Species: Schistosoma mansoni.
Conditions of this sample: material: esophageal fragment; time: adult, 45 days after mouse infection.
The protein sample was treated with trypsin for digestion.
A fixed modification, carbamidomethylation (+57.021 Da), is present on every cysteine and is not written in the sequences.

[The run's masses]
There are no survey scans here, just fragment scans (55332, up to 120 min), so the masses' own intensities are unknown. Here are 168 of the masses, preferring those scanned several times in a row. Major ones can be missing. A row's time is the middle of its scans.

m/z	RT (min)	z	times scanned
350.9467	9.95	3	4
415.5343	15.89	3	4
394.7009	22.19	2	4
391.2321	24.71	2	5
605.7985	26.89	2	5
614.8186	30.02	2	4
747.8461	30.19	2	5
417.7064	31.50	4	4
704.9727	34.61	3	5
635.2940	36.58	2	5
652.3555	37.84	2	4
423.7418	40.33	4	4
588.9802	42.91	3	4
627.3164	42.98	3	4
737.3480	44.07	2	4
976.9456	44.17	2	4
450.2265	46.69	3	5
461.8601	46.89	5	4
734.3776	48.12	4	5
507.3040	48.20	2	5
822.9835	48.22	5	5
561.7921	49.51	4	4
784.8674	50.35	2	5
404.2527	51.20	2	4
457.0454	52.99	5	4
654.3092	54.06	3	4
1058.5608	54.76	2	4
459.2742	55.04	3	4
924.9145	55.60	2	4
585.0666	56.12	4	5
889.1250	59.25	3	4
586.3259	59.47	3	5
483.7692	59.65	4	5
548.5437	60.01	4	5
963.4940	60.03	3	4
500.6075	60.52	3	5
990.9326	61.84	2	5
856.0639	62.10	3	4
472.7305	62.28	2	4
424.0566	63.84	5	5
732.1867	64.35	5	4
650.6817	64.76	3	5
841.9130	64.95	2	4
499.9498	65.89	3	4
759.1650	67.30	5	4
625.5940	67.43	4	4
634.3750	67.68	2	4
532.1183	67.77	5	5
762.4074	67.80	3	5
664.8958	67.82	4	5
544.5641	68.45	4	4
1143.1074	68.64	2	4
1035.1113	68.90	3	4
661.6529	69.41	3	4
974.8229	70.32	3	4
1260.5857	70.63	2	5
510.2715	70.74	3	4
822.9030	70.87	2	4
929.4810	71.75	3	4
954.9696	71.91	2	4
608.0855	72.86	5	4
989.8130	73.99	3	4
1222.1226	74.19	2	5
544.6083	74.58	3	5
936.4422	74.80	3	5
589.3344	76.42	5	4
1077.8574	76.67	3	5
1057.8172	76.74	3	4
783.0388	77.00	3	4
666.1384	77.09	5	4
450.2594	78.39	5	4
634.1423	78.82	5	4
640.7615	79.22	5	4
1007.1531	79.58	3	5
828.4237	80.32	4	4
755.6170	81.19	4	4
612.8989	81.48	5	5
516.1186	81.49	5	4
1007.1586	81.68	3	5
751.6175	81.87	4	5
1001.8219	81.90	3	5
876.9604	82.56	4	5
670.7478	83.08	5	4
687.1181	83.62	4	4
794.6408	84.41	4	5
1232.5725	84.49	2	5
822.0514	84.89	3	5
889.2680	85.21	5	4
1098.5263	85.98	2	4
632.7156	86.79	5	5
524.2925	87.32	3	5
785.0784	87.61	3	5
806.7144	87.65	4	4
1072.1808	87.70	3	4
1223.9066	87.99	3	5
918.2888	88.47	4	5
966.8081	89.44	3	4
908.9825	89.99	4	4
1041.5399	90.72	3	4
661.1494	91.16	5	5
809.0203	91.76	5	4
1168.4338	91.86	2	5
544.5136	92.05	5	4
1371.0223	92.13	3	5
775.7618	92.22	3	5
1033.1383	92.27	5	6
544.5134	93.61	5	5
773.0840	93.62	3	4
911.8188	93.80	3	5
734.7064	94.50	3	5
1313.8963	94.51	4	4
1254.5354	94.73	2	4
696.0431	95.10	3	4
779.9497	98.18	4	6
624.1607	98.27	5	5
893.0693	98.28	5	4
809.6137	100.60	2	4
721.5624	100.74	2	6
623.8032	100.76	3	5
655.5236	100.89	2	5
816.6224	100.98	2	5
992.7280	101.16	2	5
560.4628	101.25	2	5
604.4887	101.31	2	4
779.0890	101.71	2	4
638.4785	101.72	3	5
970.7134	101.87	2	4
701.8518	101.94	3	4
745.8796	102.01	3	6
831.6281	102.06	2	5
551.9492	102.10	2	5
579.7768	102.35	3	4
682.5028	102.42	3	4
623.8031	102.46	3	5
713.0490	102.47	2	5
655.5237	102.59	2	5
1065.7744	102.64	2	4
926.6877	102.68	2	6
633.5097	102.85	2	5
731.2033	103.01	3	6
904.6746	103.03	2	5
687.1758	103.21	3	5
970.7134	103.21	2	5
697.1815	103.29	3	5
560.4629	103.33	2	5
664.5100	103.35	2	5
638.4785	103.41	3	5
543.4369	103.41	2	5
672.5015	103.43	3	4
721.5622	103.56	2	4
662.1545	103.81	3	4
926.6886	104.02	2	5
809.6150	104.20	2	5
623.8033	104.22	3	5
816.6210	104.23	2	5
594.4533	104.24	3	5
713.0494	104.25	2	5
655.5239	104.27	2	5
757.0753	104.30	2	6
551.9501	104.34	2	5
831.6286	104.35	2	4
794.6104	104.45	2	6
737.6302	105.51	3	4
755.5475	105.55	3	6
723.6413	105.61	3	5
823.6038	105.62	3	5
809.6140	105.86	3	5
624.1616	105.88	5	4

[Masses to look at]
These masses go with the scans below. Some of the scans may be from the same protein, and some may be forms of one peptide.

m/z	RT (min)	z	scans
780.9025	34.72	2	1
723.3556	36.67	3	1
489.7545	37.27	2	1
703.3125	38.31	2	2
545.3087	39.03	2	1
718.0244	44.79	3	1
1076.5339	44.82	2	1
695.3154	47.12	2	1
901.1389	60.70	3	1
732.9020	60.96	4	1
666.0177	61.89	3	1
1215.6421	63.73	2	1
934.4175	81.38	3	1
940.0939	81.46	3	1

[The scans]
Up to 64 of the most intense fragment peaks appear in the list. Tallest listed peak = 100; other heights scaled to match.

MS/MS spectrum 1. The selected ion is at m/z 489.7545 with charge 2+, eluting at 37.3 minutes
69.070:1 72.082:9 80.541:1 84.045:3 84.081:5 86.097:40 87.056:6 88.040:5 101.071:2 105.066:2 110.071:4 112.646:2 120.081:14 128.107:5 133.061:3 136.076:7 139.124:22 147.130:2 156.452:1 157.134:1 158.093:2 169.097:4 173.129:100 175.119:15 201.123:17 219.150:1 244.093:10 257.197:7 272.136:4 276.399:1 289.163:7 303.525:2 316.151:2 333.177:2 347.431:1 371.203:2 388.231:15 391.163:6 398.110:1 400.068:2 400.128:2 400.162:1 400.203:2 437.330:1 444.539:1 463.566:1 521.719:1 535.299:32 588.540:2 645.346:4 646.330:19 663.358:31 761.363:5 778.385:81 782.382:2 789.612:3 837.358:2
Peptide candidates: {"SIDQFVNR": "very strong"}
From: Coatomer subunit delta (A0A5K4F7M2)
Fragment annotation:
| m/z | ion |
|---|---|
| 175.119 | y1+ |
| 289.163 | y2+ |
| 388.231 | y3+ |
| 535.299 | y4+ |
| 663.358 | y5+ |
| 778.385 | y6+ |
| 201.123 | b2+ |
| 316.151 | b3+ |
| 158.093 | y1-NH3+ |
| 272.136 | y2-NH3+ |
| 371.203 | y3-NH3+ |
| 646.330 | y5-NH3+ |
| 761.363 | y6-NH3+ |
| 173.129 | a2+ |
| 244.093 | DQ internal |
| 391.163 | DQF internal |
| 72.082 | imm V |
| 84.045 | imm Q-NH3 |
| 86.097 | imm L/I |
| 87.056 | imm N |
| 88.040 | imm D |
| 101.071 | imm Q |
| 120.081 | imm F |

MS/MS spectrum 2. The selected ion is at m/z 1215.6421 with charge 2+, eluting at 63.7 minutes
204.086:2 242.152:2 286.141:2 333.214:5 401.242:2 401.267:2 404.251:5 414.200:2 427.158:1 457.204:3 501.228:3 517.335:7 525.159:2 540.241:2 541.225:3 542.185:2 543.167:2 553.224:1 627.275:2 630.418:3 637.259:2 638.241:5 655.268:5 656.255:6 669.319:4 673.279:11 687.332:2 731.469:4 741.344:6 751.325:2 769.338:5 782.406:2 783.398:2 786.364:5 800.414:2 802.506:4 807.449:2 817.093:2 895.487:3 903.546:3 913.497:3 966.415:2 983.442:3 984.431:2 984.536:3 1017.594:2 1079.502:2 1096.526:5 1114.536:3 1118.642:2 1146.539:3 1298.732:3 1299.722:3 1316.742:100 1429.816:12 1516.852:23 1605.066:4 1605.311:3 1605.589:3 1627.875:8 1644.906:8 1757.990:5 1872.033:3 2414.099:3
Peptide candidates: {"LGDGNTDIQSLPTTNTATILASVK": "very strong"}
From: Coatomer subunit delta (A0A5K4F7M2)
Fragment annotation:
| m/z | ion |
|---|---|
| 333.214 | y3+ |
| 404.251 | y4+ |
| 517.335 | y5+ |
| 630.418 | y6+ |
| 731.469 | y7+ |
| 802.506 | y8+ |
| 903.546 | y9+ |
| 1017.594 | y10+ |
| 1118.642 | y11+ |
| 1316.742 | y13+ |
| 1429.816 | y14+ |
| 1516.852 | y15+ |
| 1644.906 | y16+ |
| 1757.990 | y17+ |
| 286.141 | b3+ |
| 457.204 | b5+ |
| 673.279 | b7+ |
| 786.364 | b8+ |
| 1114.536 | b11+ |
| 1298.732 | y13-H2O+ |
| 1299.722 | y13-NH3+ |
| 1627.875 | y16-NH3+ |
| 540.241 | b6-H2O+ |
| 541.225 | b6-NH3+ |
| 655.268 | b7-H2O+ |
| 656.255 | b7-NH3+ |
| 769.338 | b8-NH3+ |
| 983.442 | b10-H2O+ |
| 984.431 | b10-NH3+ |
| 1096.526 | b11-H2O+ |
| 242.152 | IQ internal |
| 414.200 | PTTN internal |

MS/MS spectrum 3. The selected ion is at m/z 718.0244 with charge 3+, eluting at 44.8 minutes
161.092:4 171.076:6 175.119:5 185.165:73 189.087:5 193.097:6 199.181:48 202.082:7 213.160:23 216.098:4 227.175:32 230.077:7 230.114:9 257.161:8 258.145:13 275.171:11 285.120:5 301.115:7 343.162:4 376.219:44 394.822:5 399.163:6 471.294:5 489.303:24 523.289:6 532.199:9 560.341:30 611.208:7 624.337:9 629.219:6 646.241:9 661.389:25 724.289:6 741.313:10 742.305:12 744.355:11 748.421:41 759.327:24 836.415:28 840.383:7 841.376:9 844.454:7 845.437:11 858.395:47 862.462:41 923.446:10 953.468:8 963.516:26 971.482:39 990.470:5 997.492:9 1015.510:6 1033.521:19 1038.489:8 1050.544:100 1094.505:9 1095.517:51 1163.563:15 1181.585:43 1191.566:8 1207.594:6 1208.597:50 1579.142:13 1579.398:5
Peptide candidates: {"LVSGSGGADNLMSTNSTALTQK": "very strong"}
From: Coatomer subunit delta (A0A5K4F7M2)
Fragment annotation:
| m/z | ion |
|---|---|
| 275.171 | y2+ |
| 376.219 | y3+ |
| 489.303 | y4+ |
| 560.341 | y5+ |
| 661.389 | y6+ |
| 748.421 | y7+ |
| 862.462 | y8+ |
| 963.516 | y9+ |
| 1050.544 | y10+ |
| 1181.585 | y11+ |
| 213.160 | b2+ |
| 744.355 | b9+ |
| 858.395 | b10+ |
| 971.482 | b11+ |
| 257.161 | y2-H2O+ |
| 258.145 | y2-NH3+ |
| 471.294 | y4-H2O+ |
| 844.454 | y8-H2O+ |
| 845.437 | y8-NH3+ |
| 1033.521 | y10-NH3+ |
| 1163.563 | y11-H2O+ |
| 840.383 | b10-H2O+ |
| 841.376 | b10-NH3+ |
| 953.468 | b11-H2O+ |
| 185.165 | a2+ |
| 161.092 | ST-CO internal |
| 171.076 | ST-H2O internal |
| 189.087 | ST internal |
| 202.082 | NS internal |
| 216.098 | TN internal |
| 230.077 | DN internal |
| 230.114 | TQ internal |
| 301.115 | ADN internal |
| 343.162 | DNL internal |

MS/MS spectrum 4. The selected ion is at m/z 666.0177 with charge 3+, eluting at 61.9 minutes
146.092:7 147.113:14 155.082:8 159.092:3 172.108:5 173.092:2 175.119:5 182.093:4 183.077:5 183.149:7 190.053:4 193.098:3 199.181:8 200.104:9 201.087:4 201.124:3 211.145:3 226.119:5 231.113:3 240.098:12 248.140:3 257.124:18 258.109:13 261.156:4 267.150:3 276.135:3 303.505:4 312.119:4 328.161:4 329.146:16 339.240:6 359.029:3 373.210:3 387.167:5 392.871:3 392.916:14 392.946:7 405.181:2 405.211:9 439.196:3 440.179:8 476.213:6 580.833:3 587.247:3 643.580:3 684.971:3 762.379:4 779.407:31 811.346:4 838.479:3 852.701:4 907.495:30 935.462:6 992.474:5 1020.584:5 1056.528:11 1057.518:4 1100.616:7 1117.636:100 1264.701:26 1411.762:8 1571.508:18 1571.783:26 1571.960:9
Peptide candidates: {"GAQAEQFFPLKLNFGSNK": "very strong"}
From: Coatomer subunit delta (A0A5K4F7M2)
Fragment annotation:
| m/z | ion |
|---|---|
| 147.113 | y1+ |
| 261.156 | y2+ |
| 405.211 | y4+ |
| 779.407 | y7+ |
| 907.495 | y8+ |
| 1020.584 | y9+ |
| 1117.636 | y10+ |
| 1264.701 | y11+ |
| 1411.762 | y12+ |
| 257.124 | b3+ |
| 328.161 | b4+ |
| 762.379 | y7-NH3+ |
| 1100.616 | y10-NH3+ |
| 240.098 | b3-NH3+ |
| 439.196 | b5-H2O+ |
| 440.179 | b5-NH3+ |
| 172.108 | AQ-CO internal |
| 173.092 | AE-CO internal |
| 183.077 | AE-H2O internal |
| 183.149 | PL-CO internal |
| 200.104 | AQ internal |
| 201.087 | AE internal |
| 211.145 | PL internal |
| 248.140 | QF-CO internal |
| 258.109 | EQ internal |
| 276.135 | QF internal |
| 329.146 | QAE internal |
| 339.240 | PLK internal |
| 476.213 | AEQF internal |

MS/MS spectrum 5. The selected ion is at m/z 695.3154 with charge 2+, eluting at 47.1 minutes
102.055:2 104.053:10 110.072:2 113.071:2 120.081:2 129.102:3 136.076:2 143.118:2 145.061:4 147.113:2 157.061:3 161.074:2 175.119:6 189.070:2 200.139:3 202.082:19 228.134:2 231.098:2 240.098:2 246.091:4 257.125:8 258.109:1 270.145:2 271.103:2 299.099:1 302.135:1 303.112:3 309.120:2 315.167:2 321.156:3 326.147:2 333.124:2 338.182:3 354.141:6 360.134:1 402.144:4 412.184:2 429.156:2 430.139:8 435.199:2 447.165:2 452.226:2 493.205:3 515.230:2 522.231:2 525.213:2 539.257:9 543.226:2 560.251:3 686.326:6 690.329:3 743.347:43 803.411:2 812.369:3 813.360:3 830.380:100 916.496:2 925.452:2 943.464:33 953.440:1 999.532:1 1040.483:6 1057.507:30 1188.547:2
Peptide candidates: {"SGGMNLSGFSNYR": "very strong"}
From: Coatomer subunit delta (A0A5K4F7M2)
Fragment annotation:
| m/z | ion |
|---|---|
| 175.119 | y1+ |
| 338.182 | y2+ |
| 452.226 | y3+ |
| 539.257 | y4+ |
| 686.326 | y5+ |
| 743.347 | y6+ |
| 830.380 | y7+ |
| 943.464 | y8+ |
| 1057.507 | y9+ |
| 1188.547 | y10+ |
| 145.061 | b2+ |
| 202.082 | b3+ |
| 333.124 | b4+ |
| 447.165 | b5+ |
| 560.251 | b6+ |
| 321.156 | y2-NH3+ |
| 435.199 | y3-NH3+ |
| 522.231 | y4-NH3+ |
| 812.369 | y7-H2O+ |
| 813.360 | y7-NH3+ |
| 925.452 | y8-H2O+ |
| 1040.483 | y9-NH3+ |
| 429.156 | b5-H2O+ |
| 430.139 | b5-NH3+ |
| 543.226 | b6-NH3+ |
| 161.074 | GM-CO internal |
| 189.070 | GM internal |
| 200.139 | NL-CO internal |
| 228.134 | NL internal |
| 246.091 | MN internal |
| 303.112 | GMN internal |
| 315.167 | NLS internal |
| 360.134 | GGMN internal |
| 104.053 | imm M |
| 120.081 | imm F |
| 136.076 | imm Y |

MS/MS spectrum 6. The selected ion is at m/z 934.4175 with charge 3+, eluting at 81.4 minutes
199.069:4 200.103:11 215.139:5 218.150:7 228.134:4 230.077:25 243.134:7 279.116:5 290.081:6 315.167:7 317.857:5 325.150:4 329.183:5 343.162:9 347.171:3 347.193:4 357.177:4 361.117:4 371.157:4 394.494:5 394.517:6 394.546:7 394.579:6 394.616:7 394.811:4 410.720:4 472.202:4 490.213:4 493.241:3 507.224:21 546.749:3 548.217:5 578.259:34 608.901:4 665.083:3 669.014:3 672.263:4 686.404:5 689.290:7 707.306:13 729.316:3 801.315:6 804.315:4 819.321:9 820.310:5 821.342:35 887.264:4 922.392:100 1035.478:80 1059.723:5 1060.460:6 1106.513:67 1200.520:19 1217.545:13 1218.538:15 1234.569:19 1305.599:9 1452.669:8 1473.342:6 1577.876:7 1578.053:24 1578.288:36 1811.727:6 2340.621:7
Peptide candidates: {"DGGLESMELQGTMFAQAITNEACEAK": "very strong"}
From: Coatomer subunit delta (A0A5K4F7M2)
Fragment annotation:
| m/z | ion |
|---|---|
| 218.150 | y2+ |
| 347.193 | y3+ |
| 507.224 | y4+ |
| 578.259 | y5+ |
| 707.306 | y6+ |
| 821.342 | y7+ |
| 922.392 | y8+ |
| 1035.478 | y9+ |
| 1106.513 | y10+ |
| 1234.569 | y11+ |
| 1305.599 | y12+ |
| 1452.669 | y13+ |
| 230.077 | b3+ |
| 343.162 | b4+ |
| 472.202 | b5+ |
| 819.321 | b8+ |
| 1060.460 | b10+ |
| 1218.538 | b12+ |
| 329.183 | y3-H2O+ |
| 689.290 | y6-H2O+ |
| 804.315 | y7-NH3+ |
| 1217.545 | y11-NH3+ |
| 325.150 | b4-H2O+ |
| 672.263 | b7-H2O+ |
| 801.315 | b8-H2O+ |
| 1200.520 | b12-H2O+ |
| 315.167 | a4+ |
| 200.103 | AQ internal |
| 215.139 | IT internal |
| 228.134 | GGL internal |
| 243.134 | LE internal |
| 279.116 | MF internal |
| 290.081 | CE internal |
| 347.171 | FAQ internal |
| 357.177 | GGLE internal |
| 361.117 | EAC internal |

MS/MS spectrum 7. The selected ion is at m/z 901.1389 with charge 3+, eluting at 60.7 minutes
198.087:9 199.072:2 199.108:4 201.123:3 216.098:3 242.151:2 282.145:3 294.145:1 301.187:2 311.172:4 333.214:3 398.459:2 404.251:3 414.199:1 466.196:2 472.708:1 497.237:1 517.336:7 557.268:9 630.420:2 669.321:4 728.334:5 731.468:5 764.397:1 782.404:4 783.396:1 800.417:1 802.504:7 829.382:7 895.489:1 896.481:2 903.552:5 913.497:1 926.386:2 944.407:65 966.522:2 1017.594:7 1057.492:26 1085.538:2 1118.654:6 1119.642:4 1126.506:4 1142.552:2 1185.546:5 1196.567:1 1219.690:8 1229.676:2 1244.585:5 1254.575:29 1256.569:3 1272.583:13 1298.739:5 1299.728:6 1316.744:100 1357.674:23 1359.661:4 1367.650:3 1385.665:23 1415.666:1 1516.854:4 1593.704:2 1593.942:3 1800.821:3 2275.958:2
Relative to scan 2, the neutral mass is about 271.13 Da heavier. Recurring here: that scan's y5+, y6+, y7+, y8+, y9+, y10+, y13+ and y15+. Moved by the same mass: that scan's b3+ to 557.268 (b5+ here), b5+ to 728.334 (b7+ here), b7+ to 944.407 (b9+ here), b8+ to 1057.492 (b10+ here), b11+ to 1385.665 (b13+ here).
Peptide candidates: {"DRLGDGNTDIQSLPTTNTATILASVK": "very strong"}
From: Coatomer subunit delta (A0A5K4F7M2)
Fragment annotation:
| m/z | ion |
|---|---|
| 333.214 | y3+ |
| 404.251 | y4+ |
| 517.336 | y5+ |
| 630.420 | y6+ |
| 731.468 | y7+ |
| 802.504 | y8+ |
| 903.552 | y9+ |
| 1017.594 | y10+ |
| 1219.690 | y12+ |
| 1316.744 | y13+ |
| 1516.854 | y15+ |
| 557.268 | b5+ |
| 728.334 | b7+ |
| 829.382 | b8+ |
| 944.407 | b9+ |
| 472.708 | b9++ |
| 1057.492 | b10+ |
| 1185.546 | b11+ |
| 1272.583 | b12+ |
| 1385.665 | b13+ |
| 1298.739 | y13-H2O+ |
| 1299.728 | y13-NH3+ |
| 1254.575 | b12-H2O+ |
| 1367.650 | b13-H2O+ |
| 1244.585 | a12+ |
| 1357.674 | a13+ |
| 198.087 | NT-H2O internal |
| 199.108 | PT internal |
| 201.123 | SL internal |
| 216.098 | NT internal |
| 242.151 | IQ internal |
| 414.199 | PTTN internal |

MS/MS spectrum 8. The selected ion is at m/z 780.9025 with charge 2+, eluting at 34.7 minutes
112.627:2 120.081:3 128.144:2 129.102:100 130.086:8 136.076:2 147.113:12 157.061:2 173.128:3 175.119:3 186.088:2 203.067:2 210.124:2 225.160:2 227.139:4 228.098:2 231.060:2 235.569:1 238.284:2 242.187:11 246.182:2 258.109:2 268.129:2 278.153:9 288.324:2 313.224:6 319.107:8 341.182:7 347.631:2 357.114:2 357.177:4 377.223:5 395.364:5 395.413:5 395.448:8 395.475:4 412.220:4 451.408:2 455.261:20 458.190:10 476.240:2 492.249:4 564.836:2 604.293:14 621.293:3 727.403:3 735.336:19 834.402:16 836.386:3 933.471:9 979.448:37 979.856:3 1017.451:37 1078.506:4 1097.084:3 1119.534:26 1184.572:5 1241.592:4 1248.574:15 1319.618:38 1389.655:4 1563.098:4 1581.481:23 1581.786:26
Peptide candidates: {"LKAEGEVVNEDVMK": "very strong"}
From: Coatomer subunit delta (A0A5K4F7M2)
Fragment annotation:
| m/z | ion |
|---|---|
| 147.113 | y1+ |
| 278.153 | y2+ |
| 377.223 | y3+ |
| 492.249 | y4+ |
| 621.293 | y5+ |
| 735.336 | y6+ |
| 834.402 | y7+ |
| 933.471 | y8+ |
| 1119.534 | y10+ |
| 1248.574 | y11+ |
| 1319.618 | y12+ |
| 242.187 | b2+ |
| 313.224 | b3+ |
| 727.403 | b7+ |
| 1184.572 | b11+ |
| 129.102 | y1-H2O+ |
| 130.086 | y1-NH3+ |
| 225.160 | b2-NH3+ |
| 258.109 | AEG internal |
| 458.190 | VNED internal |

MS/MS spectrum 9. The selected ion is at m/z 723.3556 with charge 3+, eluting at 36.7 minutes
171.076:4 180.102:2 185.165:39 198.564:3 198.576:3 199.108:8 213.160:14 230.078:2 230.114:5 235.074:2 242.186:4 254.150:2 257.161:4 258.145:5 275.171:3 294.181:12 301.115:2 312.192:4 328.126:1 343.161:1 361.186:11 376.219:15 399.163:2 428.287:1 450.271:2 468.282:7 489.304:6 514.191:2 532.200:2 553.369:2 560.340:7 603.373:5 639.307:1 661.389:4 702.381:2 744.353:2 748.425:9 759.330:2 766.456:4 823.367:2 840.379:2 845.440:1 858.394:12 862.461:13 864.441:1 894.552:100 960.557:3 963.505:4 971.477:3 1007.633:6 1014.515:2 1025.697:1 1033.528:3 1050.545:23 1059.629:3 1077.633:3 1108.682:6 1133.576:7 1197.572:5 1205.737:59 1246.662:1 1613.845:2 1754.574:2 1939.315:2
Against scan 3, this peptide measures about 15.99 Da heavier. Recurring here: that scan's y3+, y4+, y5+, y6+, y7+, y8+, y9+ and y10+. Moved by the same mass: that scan's y11+ to 1197.572.
Peptide candidates: {"LVSGSGGADNLM[+15.9949]STNSTALTQK": "very strong"}
From: Coatomer subunit delta (A0A5K4F7M2)
Fragment annotation:
| m/z | ion |
|---|---|
| 275.171 | y2+ |
| 376.219 | y3+ |
| 489.304 | y4+ |
| 560.340 | y5+ |
| 661.389 | y6+ |
| 748.425 | y7+ |
| 862.461 | y8+ |
| 963.505 | y9+ |
| 1050.545 | y10+ |
| 1197.572 | y11+ |
| 213.160 | b2+ |
| 744.353 | b9+ |
| 858.394 | b10+ |
| 971.477 | b11+ |
| 257.161 | y2-H2O+ |
| 258.145 | y2-NH3+ |
| 180.102 | y3-NH3++ |
| 845.440 | y8-NH3+ |
| 1033.528 | y10-NH3+ |
| 1133.576 | y11-CH4SO+ |
| 1246.662 | y12-CH4SO+ |
| 840.379 | b10-H2O+ |
| 185.165 | a2+ |
| 301.115 | ADN internal |
| 343.161 | DNL internal |
Likely co-fragmented peptide: IKPTIPGGRLPAVK, charge 2, m/z 723.96; its peaks: b2+ 242.186, b5+ 553.369, y9+ 894.552, y10+ 1007.633, y11+ 1108.682, y12+ 1205.737

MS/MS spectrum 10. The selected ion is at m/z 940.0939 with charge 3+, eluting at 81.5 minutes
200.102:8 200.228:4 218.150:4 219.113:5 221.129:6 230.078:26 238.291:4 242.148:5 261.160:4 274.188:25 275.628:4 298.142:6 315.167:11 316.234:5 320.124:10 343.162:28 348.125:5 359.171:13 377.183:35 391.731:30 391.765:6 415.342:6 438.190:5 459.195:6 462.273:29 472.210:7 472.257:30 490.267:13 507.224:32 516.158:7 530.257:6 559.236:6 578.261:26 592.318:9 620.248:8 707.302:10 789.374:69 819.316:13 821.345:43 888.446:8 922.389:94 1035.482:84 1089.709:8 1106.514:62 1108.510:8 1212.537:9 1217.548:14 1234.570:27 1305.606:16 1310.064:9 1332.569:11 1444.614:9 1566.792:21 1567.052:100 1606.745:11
Peptide candidates: {"DGGLESMELQGTM[+15.9949]FAQAITNEACEAK selected as M+1": "strong"}
From: Coatomer subunit delta (A0A5K4F7M2)
Fragment annotation:
| m/z | ion |
|---|---|
| 218.150 | y2+ |
| 507.224 | y4+ |
| 578.261 | y5+ |
| 707.302 | y6+ |
| 821.345 | y7+ |
| 922.389 | y8+ |
| 1035.482 | y9+ |
| 1106.514 | y10+ |
| 1234.570 | y11+ |
| 1305.606 | y12+ |
| 230.078 | b3+ |
| 343.162 | b4+ |
| 472.210 | b5+ |
| 559.236 | b6+ |
| 819.316 | b8+ |
| 1217.548 | y11-NH3+ |
| 315.167 | a4+ |
| 200.102 | AQ internal |
| 219.113 | FA internal |
| 242.148 | LQ internal |
| 348.125 | ESM internal |

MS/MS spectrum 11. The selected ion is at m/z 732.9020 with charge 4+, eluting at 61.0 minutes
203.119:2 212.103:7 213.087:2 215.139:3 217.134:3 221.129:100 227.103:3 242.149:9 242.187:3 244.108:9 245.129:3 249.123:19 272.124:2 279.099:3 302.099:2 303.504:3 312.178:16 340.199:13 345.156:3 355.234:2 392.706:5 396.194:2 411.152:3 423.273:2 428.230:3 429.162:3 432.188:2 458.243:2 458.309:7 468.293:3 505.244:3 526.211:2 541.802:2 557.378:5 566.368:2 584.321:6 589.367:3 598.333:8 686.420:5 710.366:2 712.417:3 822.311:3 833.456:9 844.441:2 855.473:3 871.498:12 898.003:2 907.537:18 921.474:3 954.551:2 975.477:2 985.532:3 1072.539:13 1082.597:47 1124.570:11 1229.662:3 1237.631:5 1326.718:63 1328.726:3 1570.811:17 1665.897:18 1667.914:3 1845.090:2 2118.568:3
Peptide candidates: {"TFTSTGWIQIKPGGKPFPNGQEVGILR": "strong"}
From: Coatomer subunit delta (A0A5K4F7M2)
Fragment annotation:
| m/z | ion |
|---|---|
| 458.309 | y4+ |
| 557.378 | y5+ |
| 686.420 | y6+ |
| 871.498 | y8+ |
| 1082.597 | y10+ |
| 541.802 | y10++ |
| 1229.662 | y11+ |
| 1326.718 | y12+ |
| 1665.897 | y16+ |
| 833.456 | y16++ |
| 249.123 | b2+ |
| 221.129 | a2+ |
| 212.103 | PN internal |
| 217.134 | PF-CO internal |
| 242.149 | IQ internal |
| 242.187 | IK internal |
| 244.108 | GW internal |
| 245.129 | PF internal |
| 340.199 | KPGG internal |
| 345.156 | TGW internal |
| 355.234 | IQI internal |
| 428.230 | WIQ internal |
| 432.188 | STGW internal |
| 458.243 | TGWI internal |
| 584.321 | PGGKPF internal |

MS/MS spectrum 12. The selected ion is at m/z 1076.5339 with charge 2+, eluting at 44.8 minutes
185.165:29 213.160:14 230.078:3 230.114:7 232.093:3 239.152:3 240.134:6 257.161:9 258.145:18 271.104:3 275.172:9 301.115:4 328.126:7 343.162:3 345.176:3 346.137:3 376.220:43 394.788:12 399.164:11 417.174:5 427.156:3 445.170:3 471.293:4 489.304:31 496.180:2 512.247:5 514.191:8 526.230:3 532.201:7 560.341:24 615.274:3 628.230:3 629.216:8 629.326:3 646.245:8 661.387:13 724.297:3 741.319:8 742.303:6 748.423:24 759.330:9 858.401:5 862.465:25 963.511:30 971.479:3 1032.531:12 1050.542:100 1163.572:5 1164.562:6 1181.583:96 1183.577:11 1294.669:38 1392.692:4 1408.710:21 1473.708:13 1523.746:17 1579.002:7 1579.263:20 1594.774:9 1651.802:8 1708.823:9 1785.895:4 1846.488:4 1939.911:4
Same neutral mass as scan 3, in a different charge state and at about the same time. The peaks in common include scan 3's y4+, y5+, y6+, y7+, y8+, y9+, y10+ and y11+.
Peptide candidates: {"LVSGSGGADNLMSTNSTALTQK": "very strong"}
From: Coatomer subunit delta (A0A5K4F7M2)
Fragment annotation:
| m/z | ion |
|---|---|
| 275.172 | y2+ |
| 376.220 | y3+ |
| 489.304 | y4+ |
| 560.341 | y5+ |
| 661.387 | y6+ |
| 748.423 | y7+ |
| 862.465 | y8+ |
| 963.511 | y9+ |
| 1050.542 | y10+ |
| 1181.583 | y11+ |
| 1294.669 | y12+ |
| 1408.710 | y13+ |
| 1523.746 | y14+ |
| 1594.774 | y15+ |
| 1651.802 | y16+ |
| 1708.823 | y17+ |
| 1939.911 | y20+ |
| 213.160 | b2+ |
| 629.326 | b8+ |
| 858.401 | b10+ |
| 971.479 | b11+ |
| 257.161 | y2-H2O+ |
| 258.145 | y2-NH3+ |
| 471.293 | y4-H2O+ |
| 1032.531 | y10-H2O+ |
| 1163.572 | y11-H2O+ |
| 1164.562 | y11-NH3+ |
| 185.165 | a2+ |
| 230.078 | DN internal |
| 230.114 | TQ internal |
| 232.093 | SGS internal |
| 301.115 | ADN internal |
| 343.162 | DNL internal |

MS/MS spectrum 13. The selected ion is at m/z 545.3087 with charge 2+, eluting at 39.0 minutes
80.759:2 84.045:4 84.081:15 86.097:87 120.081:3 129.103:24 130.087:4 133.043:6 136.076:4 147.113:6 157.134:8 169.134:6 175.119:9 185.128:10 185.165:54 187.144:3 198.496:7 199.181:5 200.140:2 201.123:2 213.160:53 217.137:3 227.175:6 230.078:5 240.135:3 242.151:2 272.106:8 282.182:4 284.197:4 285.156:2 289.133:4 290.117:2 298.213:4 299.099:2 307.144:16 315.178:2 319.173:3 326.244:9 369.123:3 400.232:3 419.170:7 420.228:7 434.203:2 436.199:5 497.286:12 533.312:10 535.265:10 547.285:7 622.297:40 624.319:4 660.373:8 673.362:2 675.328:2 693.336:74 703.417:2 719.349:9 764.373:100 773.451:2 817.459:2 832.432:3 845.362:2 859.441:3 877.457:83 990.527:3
Peptide candidates: {"VLLAASVCTR": "very strong"}
From: Coatomer subunit delta (A0A5K4F7M2)
Fragment annotation:
| m/z | ion |
|---|---|
| 175.119 | y1+ |
| 436.199 | y3+ |
| 535.265 | y4+ |
| 622.297 | y5+ |
| 693.336 | y6+ |
| 764.373 | y7+ |
| 877.457 | y8+ |
| 213.160 | b2+ |
| 326.244 | b3+ |
| 419.170 | y3-NH3+ |
| 675.328 | y6-H2O+ |
| 859.441 | y8-H2O+ |
| 185.165 | a2+ |
| 157.134 | LA-CO internal |
| 185.128 | LA internal |
| 199.181 | LL-CO internal |
| 227.175 | LL internal |
| 298.213 | LLA internal |
| 86.097 | imm L/I |
| 133.043 | imm C(cam) |

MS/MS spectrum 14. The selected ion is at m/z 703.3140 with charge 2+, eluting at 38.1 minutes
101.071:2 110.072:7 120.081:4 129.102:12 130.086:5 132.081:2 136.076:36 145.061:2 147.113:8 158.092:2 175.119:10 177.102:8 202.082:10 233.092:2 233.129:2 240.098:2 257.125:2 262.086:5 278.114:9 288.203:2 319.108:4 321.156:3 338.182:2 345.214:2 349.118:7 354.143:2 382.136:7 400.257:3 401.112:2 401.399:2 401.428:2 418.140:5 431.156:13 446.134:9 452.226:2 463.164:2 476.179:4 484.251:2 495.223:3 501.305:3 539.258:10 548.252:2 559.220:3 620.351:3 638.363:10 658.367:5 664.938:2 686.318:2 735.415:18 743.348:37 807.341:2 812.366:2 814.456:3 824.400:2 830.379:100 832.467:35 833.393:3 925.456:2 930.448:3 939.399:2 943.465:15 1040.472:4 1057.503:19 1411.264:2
Relative to scan 5, this peptide measures about 16.00 Da heavier. Recurring here: that scan's y1+, y2+, y3+, y4+, y6+, y7+, y8+ and y9+. Shifted by that mass: that scan's b4+ to 349.118, b5+ to 463.164.
Peptide candidates: {"SGGM[+15.9949]NLSGFSNYR": "very strong"}
From: Coatomer subunit delta (A0A5K4F7M2)
Fragment annotation:
| m/z | ion |
|---|---|
| 175.119 | y1+ |
| 338.182 | y2+ |
| 452.226 | y3+ |
| 539.258 | y4+ |
| 743.348 | y6+ |
| 830.379 | y7+ |
| 943.465 | y8+ |
| 1057.503 | y9+ |
| 145.061 | b2+ |
| 202.082 | b3+ |
| 349.118 | b4+ |
| 463.164 | b5+ |
| 158.092 | y1-NH3+ |
| 321.156 | y2-NH3+ |
| 812.366 | y7-H2O+ |
| 925.456 | y8-H2O+ |
| 1040.472 | y9-NH3+ |
| 446.134 | b5-NH3+ |
| 559.220 | b6-NH3+ |
| 262.086 | M[+15.9949]N internal |
| 278.114 | NY internal |
| 319.108 | GM[+15.9949]N internal |
| 120.081 | imm F |
| 136.076 | imm Y |

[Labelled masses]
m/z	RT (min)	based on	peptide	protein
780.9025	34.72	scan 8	LKAEGEVVNEDVMK	Coatomer subunit delta (A0A5K4F7M2)
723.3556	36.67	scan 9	LVSGSGGADNLM[+15.9949]STNSTALTQK	Coatomer subunit delta (A0A5K4F7M2)
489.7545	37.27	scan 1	SIDQFVNR	Coatomer subunit delta (A0A5K4F7M2)
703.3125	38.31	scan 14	SGGM[+15.9949]NLSGFSNYR	Coatomer subunit delta (A0A5K4F7M2)
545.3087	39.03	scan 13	VLLAASVCTR	Coatomer subunit delta (A0A5K4F7M2)
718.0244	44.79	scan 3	LVSGSGGADNLMSTNSTALTQK	Coatomer subunit delta (A0A5K4F7M2)
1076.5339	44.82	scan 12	LVSGSGGADNLMSTNSTALTQK	Coatomer subunit delta (A0A5K4F7M2)
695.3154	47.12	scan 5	SGGMNLSGFSNYR	Coatomer subunit delta (A0A5K4F7M2)
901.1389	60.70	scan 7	DRLGDGNTDIQSLPTTNTATILASVK	Coatomer subunit delta (A0A5K4F7M2)
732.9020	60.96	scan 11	TFTSTGWIQIKPGGKPFPNGQEVGILR	Coatomer subunit delta (A0A5K4F7M2)
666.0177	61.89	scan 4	GAQAEQFFPLKLNFGSNK	Coatomer subunit delta (A0A5K4F7M2)
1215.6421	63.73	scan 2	LGDGNTDIQSLPTTNTATILASVK	Coatomer subunit delta (A0A5K4F7M2)
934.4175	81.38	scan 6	DGGLESMELQGTMFAQAITNEACEAK	Coatomer subunit delta (A0A5K4F7M2)
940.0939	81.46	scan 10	DGGLESMELQGTM[+15.9949]FAQAITNEACEAK selected as M+1	Coatomer subunit delta (A0A5K4F7M2)

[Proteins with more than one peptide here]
- Scans 1, 2, 3, 4, 5, 6, 7, 8, 9, 10, 11, 12, 13 and 14: 10 peptides of Coatomer subunit delta (A0A5K4F7M2). These scans cover residues 2-11, 177-189, 211-236, 251-294, 317-342, 373-399 and 499-516 of its 551 residues.